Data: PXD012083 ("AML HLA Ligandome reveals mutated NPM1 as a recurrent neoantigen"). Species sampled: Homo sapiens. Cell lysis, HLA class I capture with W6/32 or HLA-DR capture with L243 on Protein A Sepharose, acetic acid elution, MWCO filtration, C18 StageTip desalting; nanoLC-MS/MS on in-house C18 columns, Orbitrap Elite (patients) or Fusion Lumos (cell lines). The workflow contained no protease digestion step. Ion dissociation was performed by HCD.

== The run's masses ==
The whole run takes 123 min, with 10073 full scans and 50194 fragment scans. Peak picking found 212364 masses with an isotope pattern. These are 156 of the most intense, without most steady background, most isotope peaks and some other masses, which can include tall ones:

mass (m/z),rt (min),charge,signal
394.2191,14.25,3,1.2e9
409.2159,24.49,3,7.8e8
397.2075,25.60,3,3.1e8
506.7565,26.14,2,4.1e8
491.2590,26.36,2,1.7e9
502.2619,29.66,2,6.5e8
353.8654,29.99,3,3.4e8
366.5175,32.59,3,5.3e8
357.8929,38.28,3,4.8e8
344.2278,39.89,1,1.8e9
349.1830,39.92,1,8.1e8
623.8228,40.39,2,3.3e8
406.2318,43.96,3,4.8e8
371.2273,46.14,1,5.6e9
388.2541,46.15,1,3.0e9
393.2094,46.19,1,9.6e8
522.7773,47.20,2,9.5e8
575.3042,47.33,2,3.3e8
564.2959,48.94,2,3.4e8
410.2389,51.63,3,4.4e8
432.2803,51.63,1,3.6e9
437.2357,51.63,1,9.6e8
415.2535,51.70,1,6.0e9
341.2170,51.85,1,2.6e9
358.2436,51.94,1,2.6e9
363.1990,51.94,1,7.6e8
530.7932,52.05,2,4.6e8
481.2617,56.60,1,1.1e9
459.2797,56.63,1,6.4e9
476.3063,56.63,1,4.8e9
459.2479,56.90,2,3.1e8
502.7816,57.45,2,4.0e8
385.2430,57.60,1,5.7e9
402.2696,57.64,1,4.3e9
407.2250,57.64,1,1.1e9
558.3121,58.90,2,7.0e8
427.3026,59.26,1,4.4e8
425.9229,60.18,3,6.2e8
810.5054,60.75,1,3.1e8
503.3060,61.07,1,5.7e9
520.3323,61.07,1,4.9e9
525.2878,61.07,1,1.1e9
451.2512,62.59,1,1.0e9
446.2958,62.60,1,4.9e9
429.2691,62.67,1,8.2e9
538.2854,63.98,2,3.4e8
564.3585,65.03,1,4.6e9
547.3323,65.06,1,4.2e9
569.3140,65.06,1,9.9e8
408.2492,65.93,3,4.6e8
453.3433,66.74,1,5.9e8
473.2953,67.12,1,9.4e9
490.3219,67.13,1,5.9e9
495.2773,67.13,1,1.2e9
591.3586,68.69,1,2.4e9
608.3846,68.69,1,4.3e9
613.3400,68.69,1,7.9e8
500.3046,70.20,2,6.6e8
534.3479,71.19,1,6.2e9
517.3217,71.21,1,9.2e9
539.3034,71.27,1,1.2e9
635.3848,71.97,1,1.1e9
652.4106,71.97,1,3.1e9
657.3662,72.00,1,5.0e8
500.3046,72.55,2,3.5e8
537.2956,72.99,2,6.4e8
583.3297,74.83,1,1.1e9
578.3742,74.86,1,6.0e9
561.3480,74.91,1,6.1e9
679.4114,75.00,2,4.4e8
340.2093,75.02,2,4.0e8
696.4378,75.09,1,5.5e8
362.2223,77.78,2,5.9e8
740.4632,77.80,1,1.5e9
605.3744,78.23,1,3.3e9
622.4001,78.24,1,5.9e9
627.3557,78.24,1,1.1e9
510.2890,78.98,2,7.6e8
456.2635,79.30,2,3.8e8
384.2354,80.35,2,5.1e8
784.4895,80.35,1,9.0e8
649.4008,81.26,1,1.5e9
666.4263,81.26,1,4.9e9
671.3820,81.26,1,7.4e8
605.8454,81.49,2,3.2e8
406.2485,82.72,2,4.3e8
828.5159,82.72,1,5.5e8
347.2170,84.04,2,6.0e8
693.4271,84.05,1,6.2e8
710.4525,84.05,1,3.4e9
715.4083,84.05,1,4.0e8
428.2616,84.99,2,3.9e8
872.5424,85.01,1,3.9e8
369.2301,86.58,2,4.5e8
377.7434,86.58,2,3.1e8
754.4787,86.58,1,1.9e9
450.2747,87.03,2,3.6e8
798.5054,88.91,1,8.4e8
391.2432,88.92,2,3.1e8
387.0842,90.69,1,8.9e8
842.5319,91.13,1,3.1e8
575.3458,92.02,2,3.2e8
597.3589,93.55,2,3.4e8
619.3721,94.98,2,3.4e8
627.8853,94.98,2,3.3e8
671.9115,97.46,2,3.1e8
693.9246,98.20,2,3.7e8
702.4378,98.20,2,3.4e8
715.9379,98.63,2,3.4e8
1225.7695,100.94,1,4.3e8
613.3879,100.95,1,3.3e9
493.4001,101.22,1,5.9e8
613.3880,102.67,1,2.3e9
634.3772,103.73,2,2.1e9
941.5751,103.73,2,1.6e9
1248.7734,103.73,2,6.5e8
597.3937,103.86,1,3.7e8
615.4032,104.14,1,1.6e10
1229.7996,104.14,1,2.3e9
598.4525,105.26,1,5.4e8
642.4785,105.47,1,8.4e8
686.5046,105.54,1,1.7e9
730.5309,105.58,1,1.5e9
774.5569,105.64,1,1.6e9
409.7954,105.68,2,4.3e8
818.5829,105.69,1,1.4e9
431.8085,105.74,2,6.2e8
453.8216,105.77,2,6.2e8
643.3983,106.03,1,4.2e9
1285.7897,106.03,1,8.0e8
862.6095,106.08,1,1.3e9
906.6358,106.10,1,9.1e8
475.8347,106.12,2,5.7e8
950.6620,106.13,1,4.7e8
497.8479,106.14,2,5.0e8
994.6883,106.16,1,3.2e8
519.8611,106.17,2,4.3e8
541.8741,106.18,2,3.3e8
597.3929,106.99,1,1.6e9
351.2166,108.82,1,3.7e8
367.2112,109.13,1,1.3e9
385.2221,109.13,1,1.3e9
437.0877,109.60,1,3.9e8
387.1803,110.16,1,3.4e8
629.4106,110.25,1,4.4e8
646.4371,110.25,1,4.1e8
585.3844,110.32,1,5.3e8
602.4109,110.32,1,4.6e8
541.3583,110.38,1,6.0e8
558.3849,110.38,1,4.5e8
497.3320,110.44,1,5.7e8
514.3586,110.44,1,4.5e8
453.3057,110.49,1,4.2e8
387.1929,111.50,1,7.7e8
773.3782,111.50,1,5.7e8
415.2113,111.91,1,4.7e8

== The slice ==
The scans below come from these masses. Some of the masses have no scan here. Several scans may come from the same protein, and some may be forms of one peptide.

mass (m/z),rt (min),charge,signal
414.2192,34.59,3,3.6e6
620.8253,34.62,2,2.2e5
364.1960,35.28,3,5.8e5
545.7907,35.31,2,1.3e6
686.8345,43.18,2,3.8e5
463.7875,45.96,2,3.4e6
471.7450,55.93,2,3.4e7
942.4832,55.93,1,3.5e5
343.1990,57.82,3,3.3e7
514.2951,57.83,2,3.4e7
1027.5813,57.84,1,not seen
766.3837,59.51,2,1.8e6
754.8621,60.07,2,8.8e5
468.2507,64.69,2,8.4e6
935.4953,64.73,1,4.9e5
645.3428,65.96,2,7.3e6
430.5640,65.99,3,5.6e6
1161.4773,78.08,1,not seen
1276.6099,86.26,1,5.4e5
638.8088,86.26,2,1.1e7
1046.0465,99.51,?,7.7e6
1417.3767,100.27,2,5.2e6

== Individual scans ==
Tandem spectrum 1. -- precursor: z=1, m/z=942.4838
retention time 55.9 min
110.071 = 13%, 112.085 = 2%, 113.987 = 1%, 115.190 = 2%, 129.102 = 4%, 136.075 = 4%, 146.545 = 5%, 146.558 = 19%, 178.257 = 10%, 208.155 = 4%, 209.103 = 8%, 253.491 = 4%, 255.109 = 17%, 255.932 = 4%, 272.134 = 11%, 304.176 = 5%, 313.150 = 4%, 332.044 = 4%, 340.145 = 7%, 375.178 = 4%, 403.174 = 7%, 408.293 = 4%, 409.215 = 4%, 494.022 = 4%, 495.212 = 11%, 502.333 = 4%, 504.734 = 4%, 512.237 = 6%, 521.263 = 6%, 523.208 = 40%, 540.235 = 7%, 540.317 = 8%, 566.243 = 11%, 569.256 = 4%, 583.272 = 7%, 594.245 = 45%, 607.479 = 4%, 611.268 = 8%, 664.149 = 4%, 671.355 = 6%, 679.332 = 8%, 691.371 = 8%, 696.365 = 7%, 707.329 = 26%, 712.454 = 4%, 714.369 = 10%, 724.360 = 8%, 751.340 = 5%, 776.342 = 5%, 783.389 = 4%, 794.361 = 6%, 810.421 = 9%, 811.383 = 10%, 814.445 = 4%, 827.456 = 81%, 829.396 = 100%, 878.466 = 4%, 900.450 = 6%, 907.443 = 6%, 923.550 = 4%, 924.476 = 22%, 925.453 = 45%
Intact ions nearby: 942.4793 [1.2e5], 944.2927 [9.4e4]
Top candidate: DRMHALSL, 0.99
Protein: Nuclear pore complex protein Nup155 (NUP155, O75694)
Identified fragments:
  827.456 y7
  594.245 b5-NH3
  925.453 prec-NH3
  523.208 b4-NH3
  707.329 b6-NH3
  924.476 prec-H2O
  110.071 immonium H
  272.134 b2
  811.383 b7
  810.421 y7-NH3
  209.103 HA internal
  540.317 y5
  611.268 b5
  724.360 b6
  340.145 MHA internal
  403.174 b3
  540.235 b4
  696.365 a6
  794.361 b7-NH3
  671.355 y6
  512.237 a4
  375.178 a3
  783.389 a7

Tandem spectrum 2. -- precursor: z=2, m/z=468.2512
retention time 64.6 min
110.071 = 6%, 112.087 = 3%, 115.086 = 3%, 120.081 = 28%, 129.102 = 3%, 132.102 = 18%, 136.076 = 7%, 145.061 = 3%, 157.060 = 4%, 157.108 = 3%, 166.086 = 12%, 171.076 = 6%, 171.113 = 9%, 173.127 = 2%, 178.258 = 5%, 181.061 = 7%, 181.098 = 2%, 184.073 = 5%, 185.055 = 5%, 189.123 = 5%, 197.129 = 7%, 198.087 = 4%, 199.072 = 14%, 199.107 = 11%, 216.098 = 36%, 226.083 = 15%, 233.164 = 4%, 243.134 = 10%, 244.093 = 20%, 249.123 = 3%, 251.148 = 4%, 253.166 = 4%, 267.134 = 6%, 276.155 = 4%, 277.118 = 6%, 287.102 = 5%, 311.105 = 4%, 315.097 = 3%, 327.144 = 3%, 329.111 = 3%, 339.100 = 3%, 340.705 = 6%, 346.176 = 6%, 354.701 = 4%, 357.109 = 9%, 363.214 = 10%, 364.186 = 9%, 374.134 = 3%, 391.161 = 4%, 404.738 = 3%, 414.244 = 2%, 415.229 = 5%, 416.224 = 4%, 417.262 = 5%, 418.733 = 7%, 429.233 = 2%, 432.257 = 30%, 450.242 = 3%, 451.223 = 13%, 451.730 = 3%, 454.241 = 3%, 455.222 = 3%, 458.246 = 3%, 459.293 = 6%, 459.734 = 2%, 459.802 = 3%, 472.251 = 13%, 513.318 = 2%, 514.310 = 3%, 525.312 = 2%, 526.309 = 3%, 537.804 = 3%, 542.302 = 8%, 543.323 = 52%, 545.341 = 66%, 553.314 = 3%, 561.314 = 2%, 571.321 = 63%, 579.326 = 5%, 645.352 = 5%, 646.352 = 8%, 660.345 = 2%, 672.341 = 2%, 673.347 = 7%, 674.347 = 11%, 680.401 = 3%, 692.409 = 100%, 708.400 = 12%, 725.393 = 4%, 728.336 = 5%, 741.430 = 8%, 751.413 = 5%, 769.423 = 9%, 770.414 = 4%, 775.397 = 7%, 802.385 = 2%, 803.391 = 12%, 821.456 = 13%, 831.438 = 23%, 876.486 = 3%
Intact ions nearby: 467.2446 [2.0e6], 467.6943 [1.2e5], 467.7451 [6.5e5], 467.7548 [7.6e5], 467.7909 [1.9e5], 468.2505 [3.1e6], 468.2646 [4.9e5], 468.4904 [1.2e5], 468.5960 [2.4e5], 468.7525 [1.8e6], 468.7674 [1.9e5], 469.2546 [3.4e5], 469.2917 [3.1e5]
Top candidate: NEFLRSGL, 0.99
Protein: Protein diaphanous homolog 2 (DIAPH2, O60879)
Identified fragments:
  692.409 y6
  545.341 y5
  216.098 a2
  432.257 y4
  120.081 immonium F
  244.093 b2
  132.102 y1
  226.083 b2-H2O
  821.456 y7
  171.113 y2-H2O
  415.229 y4-NH3
  189.123 y2
  417.262 FLR internal
  276.155 y3
  391.161 b3
  374.134 b3-NH3
  112.087 immonium R-NH3
  414.244 y4-H2O
  660.345 b5
  459.734 prec-NH3++

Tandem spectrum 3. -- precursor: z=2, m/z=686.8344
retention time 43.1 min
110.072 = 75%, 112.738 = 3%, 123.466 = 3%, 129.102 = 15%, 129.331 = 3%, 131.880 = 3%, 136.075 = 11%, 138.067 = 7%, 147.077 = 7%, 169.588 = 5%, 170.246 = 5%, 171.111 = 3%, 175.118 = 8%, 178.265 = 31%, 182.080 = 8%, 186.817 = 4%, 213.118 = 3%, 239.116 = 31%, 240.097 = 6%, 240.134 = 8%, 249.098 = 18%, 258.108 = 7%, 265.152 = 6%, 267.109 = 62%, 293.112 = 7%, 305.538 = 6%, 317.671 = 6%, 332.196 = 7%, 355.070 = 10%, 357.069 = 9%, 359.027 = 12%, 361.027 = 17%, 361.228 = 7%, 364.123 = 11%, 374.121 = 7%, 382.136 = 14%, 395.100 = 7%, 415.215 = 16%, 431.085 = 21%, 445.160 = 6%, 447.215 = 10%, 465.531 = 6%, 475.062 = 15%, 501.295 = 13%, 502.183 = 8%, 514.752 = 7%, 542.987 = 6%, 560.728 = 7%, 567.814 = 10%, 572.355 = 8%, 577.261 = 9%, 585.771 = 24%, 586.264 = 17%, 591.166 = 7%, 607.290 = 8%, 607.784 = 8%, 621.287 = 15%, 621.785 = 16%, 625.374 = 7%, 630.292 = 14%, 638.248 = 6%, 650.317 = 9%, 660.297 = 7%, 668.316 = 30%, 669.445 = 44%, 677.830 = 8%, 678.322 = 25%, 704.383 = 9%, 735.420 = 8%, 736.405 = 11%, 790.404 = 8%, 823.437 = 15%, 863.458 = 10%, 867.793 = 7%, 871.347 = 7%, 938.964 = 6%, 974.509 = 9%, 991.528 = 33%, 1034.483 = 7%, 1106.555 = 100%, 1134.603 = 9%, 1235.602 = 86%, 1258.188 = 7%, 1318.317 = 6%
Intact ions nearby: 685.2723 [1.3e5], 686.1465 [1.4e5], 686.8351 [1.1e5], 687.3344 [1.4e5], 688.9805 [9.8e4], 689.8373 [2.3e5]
Top candidate: HEDQQVRYNAL, 0.99
Protein: V-type proton ATPase subunit H (ATP6V1H, Q9UI12)
Identified fragments:
  1106.555 y9
  1235.602 y10
  110.072 immonium H
  267.109 b2
  991.528 y8
  239.116 a2
  678.322 prec-NH3++
  585.771 b9++
  249.098 b2-H2O
  621.785 b10++ 13C
  621.287 b10++
  382.136 b3
  364.123 b3-H2O
  136.075 immonium Y
  447.215 b7++
  863.458 y7
  974.509 y8-NH3
  577.261 b9-NH3++
  677.830 prec-H2O++
  735.420 y6
  638.248 b5

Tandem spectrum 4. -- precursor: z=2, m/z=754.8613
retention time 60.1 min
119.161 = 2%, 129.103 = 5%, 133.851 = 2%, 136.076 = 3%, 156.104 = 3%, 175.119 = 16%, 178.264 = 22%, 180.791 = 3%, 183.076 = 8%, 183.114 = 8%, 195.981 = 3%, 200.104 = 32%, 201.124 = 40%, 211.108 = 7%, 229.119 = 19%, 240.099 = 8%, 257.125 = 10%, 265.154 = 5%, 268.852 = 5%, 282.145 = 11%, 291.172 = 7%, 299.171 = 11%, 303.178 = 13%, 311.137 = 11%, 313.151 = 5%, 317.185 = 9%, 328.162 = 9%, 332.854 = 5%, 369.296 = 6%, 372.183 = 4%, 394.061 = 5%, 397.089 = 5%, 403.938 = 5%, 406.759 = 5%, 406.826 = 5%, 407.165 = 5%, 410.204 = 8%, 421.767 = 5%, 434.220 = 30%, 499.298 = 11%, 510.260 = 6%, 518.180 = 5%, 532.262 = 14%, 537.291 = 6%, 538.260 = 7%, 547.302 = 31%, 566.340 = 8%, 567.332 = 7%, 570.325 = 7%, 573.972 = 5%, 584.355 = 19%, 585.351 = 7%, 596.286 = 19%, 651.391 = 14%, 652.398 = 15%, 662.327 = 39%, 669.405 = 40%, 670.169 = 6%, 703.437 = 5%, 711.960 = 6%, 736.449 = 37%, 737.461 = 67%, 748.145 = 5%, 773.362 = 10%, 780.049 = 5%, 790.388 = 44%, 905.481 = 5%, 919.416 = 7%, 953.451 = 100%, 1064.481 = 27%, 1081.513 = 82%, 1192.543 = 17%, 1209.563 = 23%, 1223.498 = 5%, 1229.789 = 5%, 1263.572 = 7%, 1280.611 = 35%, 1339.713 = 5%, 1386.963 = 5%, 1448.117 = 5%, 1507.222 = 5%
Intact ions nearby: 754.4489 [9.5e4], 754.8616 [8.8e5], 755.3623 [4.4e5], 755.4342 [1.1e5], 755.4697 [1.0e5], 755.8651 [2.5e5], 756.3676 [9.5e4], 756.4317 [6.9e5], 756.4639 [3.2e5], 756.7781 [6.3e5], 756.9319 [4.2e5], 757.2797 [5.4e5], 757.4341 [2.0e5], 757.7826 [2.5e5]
Top candidate: EVAQQYQDIMQR, 0.99
Protein: Coiled-coil and C2 domain-containing protein 1A (CC2D1A, Q6P1N0)
Identified fragments:
  953.451 y7
  1081.513 y8
  790.388 y6
  201.124 a2
  662.327 y5
  1280.611 y10
  200.104 AQ internal
  547.302 y4
  434.220 y3
  1064.481 y8-NH3
  1209.563 y9
  596.286 y9-H2O++
  229.119 b2
  1192.543 y9-NH3
  175.119 y1
  532.262 y8-H2O++
  303.178 y2
  282.145 b3-H2O
  299.171 VAQ internal
  257.125 QQ internal
  773.362 y6-NH3
  328.162 AQQ internal
  410.204 b4-H2O
  1263.572 y10-NH3
  211.108 b2-H2O
  538.260 b5-H2O
  136.076 immonium Y

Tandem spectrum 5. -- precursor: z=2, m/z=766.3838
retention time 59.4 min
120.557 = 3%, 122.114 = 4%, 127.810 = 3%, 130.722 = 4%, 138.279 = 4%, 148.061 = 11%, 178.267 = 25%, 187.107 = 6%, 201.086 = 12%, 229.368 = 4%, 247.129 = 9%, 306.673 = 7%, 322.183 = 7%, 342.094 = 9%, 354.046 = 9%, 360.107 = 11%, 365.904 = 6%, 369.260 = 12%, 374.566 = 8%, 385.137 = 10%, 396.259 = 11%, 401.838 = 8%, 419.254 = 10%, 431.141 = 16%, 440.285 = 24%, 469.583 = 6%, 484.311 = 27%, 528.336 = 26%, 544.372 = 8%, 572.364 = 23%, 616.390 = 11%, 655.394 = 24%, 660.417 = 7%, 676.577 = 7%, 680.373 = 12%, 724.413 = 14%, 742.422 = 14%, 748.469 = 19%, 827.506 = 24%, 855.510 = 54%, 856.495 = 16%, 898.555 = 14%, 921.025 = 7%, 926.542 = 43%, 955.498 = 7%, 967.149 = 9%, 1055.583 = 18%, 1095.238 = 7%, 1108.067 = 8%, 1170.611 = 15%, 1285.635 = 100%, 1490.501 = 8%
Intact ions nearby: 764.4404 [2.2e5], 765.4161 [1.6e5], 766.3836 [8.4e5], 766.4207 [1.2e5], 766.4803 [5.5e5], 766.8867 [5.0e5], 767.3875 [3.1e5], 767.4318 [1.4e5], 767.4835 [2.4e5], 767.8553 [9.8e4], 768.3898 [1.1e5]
Top candidate: RIVSAQSLAEDDVE, 0.99
Protein: Mitochondrial import receptor subunit TOM20 homolog (TOMM20, Q15388)
Identified fragments:
  1285.635 b12
  855.510 b8
  926.542 b9
  827.506 a8
  655.394 b6
  1055.583 b10
  431.141 AEDD internal
  1170.611 b11
  724.413 b7-H2O
  742.422 b7
  201.086 AE internal
  369.260 b3
  148.061 y1
  360.107 EDD internal
  419.254 b8-H2O++
  247.129 y2
  342.094 EDD-H2O internal
  187.107 VS internal

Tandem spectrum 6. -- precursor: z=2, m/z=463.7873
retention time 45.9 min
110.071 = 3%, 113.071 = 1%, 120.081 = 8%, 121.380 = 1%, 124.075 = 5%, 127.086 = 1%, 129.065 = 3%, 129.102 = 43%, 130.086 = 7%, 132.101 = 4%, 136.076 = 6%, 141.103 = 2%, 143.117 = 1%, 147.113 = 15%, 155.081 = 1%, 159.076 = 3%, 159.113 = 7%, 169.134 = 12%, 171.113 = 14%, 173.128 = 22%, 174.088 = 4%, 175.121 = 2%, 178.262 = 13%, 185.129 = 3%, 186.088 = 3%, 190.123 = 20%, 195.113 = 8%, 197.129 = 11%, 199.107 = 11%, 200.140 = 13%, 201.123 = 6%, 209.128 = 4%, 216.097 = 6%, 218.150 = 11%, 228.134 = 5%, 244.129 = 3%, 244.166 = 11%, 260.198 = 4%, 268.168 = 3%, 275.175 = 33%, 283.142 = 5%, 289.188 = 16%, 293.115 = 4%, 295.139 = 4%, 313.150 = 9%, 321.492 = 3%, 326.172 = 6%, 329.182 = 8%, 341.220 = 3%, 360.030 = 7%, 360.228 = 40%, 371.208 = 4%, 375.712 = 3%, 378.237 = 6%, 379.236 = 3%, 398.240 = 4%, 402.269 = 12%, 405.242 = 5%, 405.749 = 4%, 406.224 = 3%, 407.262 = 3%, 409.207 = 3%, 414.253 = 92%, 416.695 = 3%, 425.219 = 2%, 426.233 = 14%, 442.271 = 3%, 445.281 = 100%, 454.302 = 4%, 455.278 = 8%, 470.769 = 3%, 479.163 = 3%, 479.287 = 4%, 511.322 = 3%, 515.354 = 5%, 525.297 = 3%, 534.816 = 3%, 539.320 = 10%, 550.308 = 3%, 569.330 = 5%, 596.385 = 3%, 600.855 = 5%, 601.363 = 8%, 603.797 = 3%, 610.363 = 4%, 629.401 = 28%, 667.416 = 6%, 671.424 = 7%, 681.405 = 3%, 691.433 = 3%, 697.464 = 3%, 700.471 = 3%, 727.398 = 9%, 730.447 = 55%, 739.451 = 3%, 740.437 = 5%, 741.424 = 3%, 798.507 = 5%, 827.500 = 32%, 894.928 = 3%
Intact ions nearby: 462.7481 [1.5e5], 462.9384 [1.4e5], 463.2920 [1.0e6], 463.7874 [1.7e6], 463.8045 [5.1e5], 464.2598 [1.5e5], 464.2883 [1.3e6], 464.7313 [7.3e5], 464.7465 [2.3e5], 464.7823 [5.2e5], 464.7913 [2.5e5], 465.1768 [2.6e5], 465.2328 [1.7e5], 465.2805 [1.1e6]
Top candidate: VPTNIIAAK, 0.99
Protein: V-type proton ATPase subunit H (ATP6V1H, Q9UI12)
Identified fragments:
  414.253 y8++
  730.447 y7
  129.102 y1-H2O
  827.500 y8
  629.401 y6
  289.188 y3
  147.113 y1
  426.233 PTNI internal
  200.140 y2-H2O
  169.134 a2
  402.269 y4
  218.150 y2
  197.129 b2
  539.320 PTNII internal
  313.150 PTN internal
  455.278 prec-NH3++
  329.182 TNI internal
  130.086 y1-NH3
  201.123 y2-NH3
  515.354 y5
  295.139 PTN-H2O internal
  341.220 NII internal
  525.297 b5

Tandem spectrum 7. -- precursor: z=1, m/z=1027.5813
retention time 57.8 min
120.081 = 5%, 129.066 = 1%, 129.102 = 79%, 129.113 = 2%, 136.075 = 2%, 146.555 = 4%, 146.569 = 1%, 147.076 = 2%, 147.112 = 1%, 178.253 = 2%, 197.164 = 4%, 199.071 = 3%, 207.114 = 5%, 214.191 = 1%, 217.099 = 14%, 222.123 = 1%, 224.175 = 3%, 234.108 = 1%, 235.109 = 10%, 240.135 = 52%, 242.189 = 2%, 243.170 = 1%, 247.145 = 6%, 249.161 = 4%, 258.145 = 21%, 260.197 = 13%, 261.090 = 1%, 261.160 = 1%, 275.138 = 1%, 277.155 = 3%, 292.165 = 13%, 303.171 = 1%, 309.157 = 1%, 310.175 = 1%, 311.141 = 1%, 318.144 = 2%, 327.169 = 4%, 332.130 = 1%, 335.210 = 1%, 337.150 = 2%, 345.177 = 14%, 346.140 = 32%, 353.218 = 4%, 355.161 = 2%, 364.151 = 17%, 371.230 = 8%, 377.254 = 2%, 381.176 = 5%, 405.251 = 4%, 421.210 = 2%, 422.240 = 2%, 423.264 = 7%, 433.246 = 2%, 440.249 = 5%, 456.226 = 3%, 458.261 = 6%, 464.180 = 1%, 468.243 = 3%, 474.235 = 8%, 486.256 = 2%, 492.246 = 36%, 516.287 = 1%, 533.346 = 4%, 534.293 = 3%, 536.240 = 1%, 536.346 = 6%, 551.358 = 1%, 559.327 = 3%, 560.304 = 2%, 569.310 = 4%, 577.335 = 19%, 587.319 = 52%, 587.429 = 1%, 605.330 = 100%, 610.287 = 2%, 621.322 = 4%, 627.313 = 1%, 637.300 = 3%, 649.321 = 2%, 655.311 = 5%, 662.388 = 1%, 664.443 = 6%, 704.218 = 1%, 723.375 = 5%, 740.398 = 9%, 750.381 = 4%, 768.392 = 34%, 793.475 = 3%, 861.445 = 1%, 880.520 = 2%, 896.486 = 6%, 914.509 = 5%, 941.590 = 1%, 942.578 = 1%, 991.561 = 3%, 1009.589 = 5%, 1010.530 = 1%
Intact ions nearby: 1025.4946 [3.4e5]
Top candidate: FSEKIYKL, 0.99
Protein: Proteasome subunit alpha type-4 (PSMA4, P25789)
Identified fragments:
  605.330 b5
  587.319 b5-H2O
  240.135 EK-H2O internal
  492.246 b4
  768.392 b6
  258.145 EK internal
  577.335 a5
  364.151 b3
  345.177 SEK internal
  292.165 YK internal
  260.197 y2
  235.109 b2
  740.398 a6
  474.235 b4-H2O
  371.230 EKI internal
  423.264 y3
  536.346 y4
  458.261 SEKI internal
  896.486 b7
  664.443 y5
  207.114 a2
  120.081 immonium F
  405.251 y3-H2O
  249.161 IY-CO internal
  327.169 SEK-H2O internal
  750.381 b6-H2O
  533.346 KIYK internal
  353.218 EKI-H2O internal
  277.155 IY internal
  534.293 EKIY internal
  793.475 y6
  136.075 immonium Y
  880.520 y7
  242.189 y2-H2O

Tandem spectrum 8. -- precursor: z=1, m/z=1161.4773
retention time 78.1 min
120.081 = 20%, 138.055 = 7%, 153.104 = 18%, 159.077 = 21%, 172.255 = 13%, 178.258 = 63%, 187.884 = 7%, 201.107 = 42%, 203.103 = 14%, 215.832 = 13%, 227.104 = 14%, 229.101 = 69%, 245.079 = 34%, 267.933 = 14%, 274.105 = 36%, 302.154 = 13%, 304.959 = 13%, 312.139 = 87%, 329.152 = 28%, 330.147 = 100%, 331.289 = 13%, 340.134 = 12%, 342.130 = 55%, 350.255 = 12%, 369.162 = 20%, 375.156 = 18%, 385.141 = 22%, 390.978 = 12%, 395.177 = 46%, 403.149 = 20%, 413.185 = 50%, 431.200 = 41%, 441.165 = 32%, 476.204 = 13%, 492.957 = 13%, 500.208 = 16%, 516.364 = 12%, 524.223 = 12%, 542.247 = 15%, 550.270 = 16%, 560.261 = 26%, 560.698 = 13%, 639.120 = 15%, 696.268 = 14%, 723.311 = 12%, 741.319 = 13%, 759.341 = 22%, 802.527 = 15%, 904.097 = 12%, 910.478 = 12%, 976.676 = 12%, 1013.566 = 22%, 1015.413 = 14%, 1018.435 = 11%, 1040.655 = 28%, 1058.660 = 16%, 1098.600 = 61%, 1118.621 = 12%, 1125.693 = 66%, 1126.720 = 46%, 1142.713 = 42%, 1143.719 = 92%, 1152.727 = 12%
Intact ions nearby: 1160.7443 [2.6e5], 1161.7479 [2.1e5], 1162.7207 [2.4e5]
Top candidate: SADEPMTTFY, 0.90
Protein: DNA-directed RNA polymerase III subunit RPC10 (POLR3K, Q9Y2Y1)
Identified fragments:
  274.105 b3
  329.152 y2
  759.341 y6
  159.077 b2
  403.149 b4
  120.081 immonium F
  375.156 a4
  500.208 b5

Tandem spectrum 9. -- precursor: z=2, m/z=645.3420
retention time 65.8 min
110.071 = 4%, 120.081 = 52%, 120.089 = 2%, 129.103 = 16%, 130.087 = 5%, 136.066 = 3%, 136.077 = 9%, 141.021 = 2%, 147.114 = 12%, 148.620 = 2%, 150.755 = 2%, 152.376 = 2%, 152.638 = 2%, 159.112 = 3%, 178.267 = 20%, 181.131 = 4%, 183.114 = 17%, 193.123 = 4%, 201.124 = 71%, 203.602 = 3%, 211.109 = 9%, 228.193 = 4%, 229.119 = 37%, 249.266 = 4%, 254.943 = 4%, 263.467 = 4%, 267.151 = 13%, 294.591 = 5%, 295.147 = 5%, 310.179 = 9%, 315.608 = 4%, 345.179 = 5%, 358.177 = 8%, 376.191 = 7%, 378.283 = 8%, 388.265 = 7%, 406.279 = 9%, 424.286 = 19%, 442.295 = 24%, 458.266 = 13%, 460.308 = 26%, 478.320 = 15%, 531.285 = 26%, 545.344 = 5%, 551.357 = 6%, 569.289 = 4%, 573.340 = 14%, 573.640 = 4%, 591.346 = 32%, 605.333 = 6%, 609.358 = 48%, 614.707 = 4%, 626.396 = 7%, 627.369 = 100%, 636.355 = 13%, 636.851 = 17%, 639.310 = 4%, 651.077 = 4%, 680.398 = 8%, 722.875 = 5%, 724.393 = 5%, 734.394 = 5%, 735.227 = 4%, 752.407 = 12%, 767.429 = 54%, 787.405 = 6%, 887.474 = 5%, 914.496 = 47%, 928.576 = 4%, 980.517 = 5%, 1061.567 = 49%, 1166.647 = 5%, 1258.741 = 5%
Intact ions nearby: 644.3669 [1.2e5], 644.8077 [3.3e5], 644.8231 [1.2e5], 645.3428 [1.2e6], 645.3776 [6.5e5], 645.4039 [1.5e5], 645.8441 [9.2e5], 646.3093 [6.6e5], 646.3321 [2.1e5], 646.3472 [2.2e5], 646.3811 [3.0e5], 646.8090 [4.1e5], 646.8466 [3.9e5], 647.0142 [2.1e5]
Top candidate: EVFFSEKIYK, 0.99
Protein: Proteasome subunit alpha type-4 (PSMA4, P25789)
Identified fragments:
  201.124 a2
  767.429 y6
  120.081 immonium F
  1061.567 y8
  914.496 y7
  229.119 b2
  531.285 y8++
  129.103 y1-H2O
  267.151 FF-CO internal
  147.114 y1
  211.109 b2-H2O
  310.179 y2
  136.077 immonium Y
  680.398 y5
  358.177 b3-H2O
  376.191 b3
  551.357 y4
  980.517 b8
  345.179 SEK internal
  295.147 FF internal
  130.087 y1-NH3

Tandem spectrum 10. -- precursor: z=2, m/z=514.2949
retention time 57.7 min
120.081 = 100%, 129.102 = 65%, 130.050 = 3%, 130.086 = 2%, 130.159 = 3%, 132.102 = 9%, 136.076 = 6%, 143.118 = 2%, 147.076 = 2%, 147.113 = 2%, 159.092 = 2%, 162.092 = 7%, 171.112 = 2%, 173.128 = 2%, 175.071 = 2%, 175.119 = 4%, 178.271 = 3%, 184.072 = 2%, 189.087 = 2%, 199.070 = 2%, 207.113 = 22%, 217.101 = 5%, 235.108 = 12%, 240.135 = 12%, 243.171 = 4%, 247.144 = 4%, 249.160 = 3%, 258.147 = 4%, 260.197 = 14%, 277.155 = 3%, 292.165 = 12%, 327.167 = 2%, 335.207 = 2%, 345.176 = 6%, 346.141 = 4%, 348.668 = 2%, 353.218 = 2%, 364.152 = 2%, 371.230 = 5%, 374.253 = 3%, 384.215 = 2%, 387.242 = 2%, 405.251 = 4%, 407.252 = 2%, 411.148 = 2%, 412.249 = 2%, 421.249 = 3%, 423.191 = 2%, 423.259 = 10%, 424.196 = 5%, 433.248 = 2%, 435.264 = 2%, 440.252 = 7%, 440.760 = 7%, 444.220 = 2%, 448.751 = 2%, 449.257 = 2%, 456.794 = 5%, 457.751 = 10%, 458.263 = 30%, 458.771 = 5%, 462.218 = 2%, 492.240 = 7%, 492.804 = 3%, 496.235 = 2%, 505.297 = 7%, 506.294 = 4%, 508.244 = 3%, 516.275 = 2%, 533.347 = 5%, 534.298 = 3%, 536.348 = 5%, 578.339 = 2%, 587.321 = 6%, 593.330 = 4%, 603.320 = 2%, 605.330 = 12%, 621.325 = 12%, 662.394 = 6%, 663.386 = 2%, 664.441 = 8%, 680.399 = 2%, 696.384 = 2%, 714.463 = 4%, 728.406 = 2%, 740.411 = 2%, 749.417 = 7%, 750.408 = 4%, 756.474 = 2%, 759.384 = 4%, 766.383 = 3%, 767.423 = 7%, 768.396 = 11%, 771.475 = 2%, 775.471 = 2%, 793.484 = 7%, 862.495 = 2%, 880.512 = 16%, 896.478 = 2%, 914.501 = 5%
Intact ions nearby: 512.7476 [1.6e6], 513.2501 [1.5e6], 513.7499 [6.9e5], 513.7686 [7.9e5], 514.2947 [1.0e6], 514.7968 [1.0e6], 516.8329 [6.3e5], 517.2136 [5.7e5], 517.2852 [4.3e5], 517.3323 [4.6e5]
The same neutral mass as scan 7, at another charge and at about the same time. Shared peaks include that scan's b6, b7, y2, y3, y4, y5, y6 and y7.
Top candidate: FSEKIYKL, 0.99
Protein: Proteasome subunit alpha type-4 (PSMA4, P25789)
Identified fragments:
  120.081 immonium F
  458.263 SEKI internal
  207.113 a2
  880.512 y7
  260.197 y2
  605.330 b5
  240.135 EK-H2O internal
  292.165 YK internal
  235.108 b2
  768.396 b6
  423.259 y3
  132.102 y1
  664.441 y5
  440.760 y7++
  505.297 prec-H2O++
  793.484 y6
  492.240 b4
  136.076 immonium Y
  345.176 SEK internal
  587.321 b5-H2O
  536.348 y4
  217.101 b2-H2O
  533.347 KIYK internal
  371.230 EKI internal
  346.141 b3-H2O
  243.171 y2-NH3
  258.147 EK internal
  405.251 y3-H2O
  249.160 IY-CO internal
  277.155 IY internal
  896.478 b7
  862.495 y7-H2O
  327.167 SEK-H2O internal
  353.218 EKI-H2O internal
  449.257 b7++ 13C
  448.751 b7++
  775.471 y6-H2O
  364.152 b3

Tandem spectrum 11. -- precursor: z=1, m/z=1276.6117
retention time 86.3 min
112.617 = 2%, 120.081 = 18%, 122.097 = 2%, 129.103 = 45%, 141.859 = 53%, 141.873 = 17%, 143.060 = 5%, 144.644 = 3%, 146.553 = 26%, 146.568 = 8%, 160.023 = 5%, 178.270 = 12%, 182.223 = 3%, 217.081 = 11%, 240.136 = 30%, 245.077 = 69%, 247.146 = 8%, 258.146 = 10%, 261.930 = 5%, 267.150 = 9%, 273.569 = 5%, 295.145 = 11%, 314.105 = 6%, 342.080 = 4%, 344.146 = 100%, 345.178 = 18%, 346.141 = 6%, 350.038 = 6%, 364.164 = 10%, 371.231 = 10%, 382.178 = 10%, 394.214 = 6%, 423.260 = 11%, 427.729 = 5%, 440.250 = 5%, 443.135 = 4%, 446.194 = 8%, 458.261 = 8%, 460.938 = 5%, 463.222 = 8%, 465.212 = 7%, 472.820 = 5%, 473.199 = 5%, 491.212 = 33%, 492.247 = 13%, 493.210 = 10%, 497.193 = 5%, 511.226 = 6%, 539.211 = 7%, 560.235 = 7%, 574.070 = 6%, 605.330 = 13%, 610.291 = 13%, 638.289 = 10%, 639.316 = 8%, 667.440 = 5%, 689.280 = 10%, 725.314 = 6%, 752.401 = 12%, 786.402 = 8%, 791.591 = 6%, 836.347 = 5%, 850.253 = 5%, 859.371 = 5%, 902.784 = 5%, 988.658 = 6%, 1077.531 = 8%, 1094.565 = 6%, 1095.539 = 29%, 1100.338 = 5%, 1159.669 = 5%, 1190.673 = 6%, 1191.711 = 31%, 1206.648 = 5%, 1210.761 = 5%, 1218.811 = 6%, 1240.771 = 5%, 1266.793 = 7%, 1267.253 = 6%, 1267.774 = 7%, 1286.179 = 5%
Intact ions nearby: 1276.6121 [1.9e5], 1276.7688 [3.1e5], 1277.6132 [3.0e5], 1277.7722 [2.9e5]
Top candidate: DEVFFSEKIY, 0.99
Protein: Proteasome subunit alpha type-4 (PSMA4, P25789)
Identified fragments:
  344.146 b3
  245.077 b2
  491.212 b4
  1095.539 b9
  345.178 SEK internal
  120.081 immonium F
  610.291 a5
  492.247 FSEK internal
  423.260 y3
  217.081 a2
  371.231 EKI internal
  382.178 FFS internal
  638.289 b5
  364.164 FFS-H2O internal
  1077.531 b9-H2O
  458.261 SEKI internal
  786.402 y6
  463.222 a4
  394.214 VFF internal
  725.314 b6
  836.347 b7-H2O

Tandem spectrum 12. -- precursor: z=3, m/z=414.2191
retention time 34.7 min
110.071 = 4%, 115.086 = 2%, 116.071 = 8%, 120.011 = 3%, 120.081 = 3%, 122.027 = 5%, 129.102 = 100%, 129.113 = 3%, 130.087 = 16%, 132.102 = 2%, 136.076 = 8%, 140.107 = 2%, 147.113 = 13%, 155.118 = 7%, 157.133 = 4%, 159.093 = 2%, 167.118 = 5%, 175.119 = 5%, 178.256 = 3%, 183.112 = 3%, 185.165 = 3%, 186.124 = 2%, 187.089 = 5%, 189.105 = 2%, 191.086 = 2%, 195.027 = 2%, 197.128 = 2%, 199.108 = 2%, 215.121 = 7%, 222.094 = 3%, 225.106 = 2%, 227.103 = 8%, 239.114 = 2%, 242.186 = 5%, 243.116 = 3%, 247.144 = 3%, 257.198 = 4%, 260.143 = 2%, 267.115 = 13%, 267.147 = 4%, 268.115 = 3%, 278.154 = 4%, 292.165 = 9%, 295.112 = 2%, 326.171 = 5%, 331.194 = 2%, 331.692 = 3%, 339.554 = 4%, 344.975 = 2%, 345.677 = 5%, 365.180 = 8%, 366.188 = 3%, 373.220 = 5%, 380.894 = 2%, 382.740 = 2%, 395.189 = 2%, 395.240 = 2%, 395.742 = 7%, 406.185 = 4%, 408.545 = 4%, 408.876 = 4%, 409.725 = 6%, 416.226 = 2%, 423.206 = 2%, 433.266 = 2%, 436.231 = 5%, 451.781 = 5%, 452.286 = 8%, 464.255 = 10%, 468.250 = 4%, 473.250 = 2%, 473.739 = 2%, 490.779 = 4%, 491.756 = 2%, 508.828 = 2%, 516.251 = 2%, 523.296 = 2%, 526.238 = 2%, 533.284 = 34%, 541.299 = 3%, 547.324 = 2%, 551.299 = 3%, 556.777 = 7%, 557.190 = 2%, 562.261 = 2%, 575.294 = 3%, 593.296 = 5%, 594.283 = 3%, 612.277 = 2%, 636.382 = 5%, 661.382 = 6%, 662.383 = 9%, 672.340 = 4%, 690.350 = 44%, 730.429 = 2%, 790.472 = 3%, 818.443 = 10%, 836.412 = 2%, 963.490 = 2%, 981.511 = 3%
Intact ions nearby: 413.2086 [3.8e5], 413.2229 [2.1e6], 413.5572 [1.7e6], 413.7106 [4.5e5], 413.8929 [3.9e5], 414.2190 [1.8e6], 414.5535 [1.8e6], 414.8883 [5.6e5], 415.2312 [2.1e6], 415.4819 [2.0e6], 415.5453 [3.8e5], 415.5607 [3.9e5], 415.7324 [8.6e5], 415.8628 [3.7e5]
Top candidate: KMYKPEVSMK, 0.99
Protein: Protein diaphanous homolog 2 (DIAPH2, O60879)
Identified fragments:
  129.102 y1-H2O
  690.350 y6
  533.284 b4-H2O
  130.087 y1-NH3
  147.113 y1
  818.443 y7
  464.255 y4
  365.180 y3
  136.076 immonium Y
  556.777 y9++
  409.725 y7++
  593.296 y5
  326.171 PEV internal
  345.677 y6++
  672.340 y6-H2O
  267.147 b4-H2O++
  408.876 prec-NH3+++ 13C
  278.154 y2
  408.545 prec-NH3+++
  406.185 b3-NH3
  981.511 y8
  243.116 b2-NH3
  575.294 y5-H2O
  551.299 b4
  423.206 b3
  963.490 b8
  473.739 b8-NH3++
  260.143 b2
  473.250 b8-H2O++

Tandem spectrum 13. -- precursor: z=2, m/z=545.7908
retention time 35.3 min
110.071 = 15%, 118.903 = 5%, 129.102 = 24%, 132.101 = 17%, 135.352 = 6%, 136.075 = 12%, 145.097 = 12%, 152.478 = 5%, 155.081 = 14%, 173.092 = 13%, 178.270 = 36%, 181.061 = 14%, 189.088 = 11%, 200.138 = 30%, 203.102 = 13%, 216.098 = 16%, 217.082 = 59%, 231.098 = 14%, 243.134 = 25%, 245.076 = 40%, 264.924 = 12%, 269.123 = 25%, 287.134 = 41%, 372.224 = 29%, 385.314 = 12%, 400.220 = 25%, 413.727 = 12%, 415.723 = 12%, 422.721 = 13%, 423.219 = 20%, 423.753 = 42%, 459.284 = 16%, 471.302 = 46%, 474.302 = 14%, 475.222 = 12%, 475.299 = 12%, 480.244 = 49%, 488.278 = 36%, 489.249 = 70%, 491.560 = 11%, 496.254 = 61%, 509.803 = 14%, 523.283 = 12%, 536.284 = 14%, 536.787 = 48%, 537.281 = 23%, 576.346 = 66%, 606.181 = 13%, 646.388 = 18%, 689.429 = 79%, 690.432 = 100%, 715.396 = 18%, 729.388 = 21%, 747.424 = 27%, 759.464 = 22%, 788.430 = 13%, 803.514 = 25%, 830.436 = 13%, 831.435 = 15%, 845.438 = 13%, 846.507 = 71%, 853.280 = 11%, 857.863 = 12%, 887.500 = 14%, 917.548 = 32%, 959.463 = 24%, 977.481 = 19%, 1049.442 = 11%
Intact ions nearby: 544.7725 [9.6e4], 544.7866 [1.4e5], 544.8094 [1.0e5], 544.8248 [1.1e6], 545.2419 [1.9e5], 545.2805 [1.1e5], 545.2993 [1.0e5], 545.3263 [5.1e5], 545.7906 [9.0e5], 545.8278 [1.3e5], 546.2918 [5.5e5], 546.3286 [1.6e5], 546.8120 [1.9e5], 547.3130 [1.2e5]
Top candidate: DESIRKTEI, 0.99
Protein: Protein FAM204A (FAM204A, Q9H8W3)
Identified fragments:
  846.507 y7
  217.082 a2
  480.244 b8++
  536.787 prec-H2O++
  423.753 y7++
  245.076 b2
  488.278 y8++
  243.134 y2-H2O
  959.463 b8
  537.281 prec-NH3++
  759.464 y6
  729.388 b6
  646.388 y5
  132.101 y1
  830.436 b7
  415.723 b7++

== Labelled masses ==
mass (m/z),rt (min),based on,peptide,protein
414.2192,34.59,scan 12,KMYKPEVSMK,DIAPH2
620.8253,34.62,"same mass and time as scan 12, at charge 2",KMYKPEVSMK,DIAPH2
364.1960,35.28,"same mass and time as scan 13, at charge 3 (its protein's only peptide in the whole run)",DESIRKTEI,FAM204A (rests on one peptide)
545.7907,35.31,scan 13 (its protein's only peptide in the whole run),DESIRKTEI,FAM204A (rests on one peptide)
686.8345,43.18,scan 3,HEDQQVRYNAL,ATP6V1H
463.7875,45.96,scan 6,VPTNIIAAK,ATP6V1H
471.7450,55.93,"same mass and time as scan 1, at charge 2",DRMHALSL,NUP155
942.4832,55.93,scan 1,DRMHALSL,NUP155
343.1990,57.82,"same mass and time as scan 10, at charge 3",FSEKIYKL,PSMA4
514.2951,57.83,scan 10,FSEKIYKL,PSMA4
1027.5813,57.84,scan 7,FSEKIYKL,PSMA4
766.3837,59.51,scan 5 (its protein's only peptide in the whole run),RIVSAQSLAEDDVE,TOMM20 (rests on one peptide)
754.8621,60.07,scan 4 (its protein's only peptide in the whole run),EVAQQYQDIMQR,CC2D1A (rests on one peptide)
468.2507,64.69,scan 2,NEFLRSGL,DIAPH2
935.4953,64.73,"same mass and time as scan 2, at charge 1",NEFLRSGL,DIAPH2
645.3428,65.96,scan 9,EVFFSEKIYK,PSMA4
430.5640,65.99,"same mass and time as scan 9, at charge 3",EVFFSEKIYK,PSMA4
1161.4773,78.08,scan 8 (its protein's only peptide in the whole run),SADEPMTTFY,POLR3K (rests on one peptide)
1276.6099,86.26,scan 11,DEVFFSEKIY,PSMA4
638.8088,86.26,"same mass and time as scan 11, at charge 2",DEVFFSEKIY,PSMA4
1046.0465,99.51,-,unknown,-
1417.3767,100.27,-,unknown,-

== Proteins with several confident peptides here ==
- Scans 2 and 12: 2 peptides of Protein diaphanous homolog 2 (DIAPH2, O60879). These scans cover residues 351-358 and 630-639 of its 1101 residues.
- Scans 3 and 6: 2 peptides of V-type proton ATPase subunit H (ATP6V1H, Q9UI12). These scans cover residues 14-22 and 443-453 of its 483 residues.
- Scans 7, 9, 10 and 11: 3 peptides of Proteasome subunit alpha type-4 (PSMA4, P25789). These scans cover residues 57-68 of its 261 residues.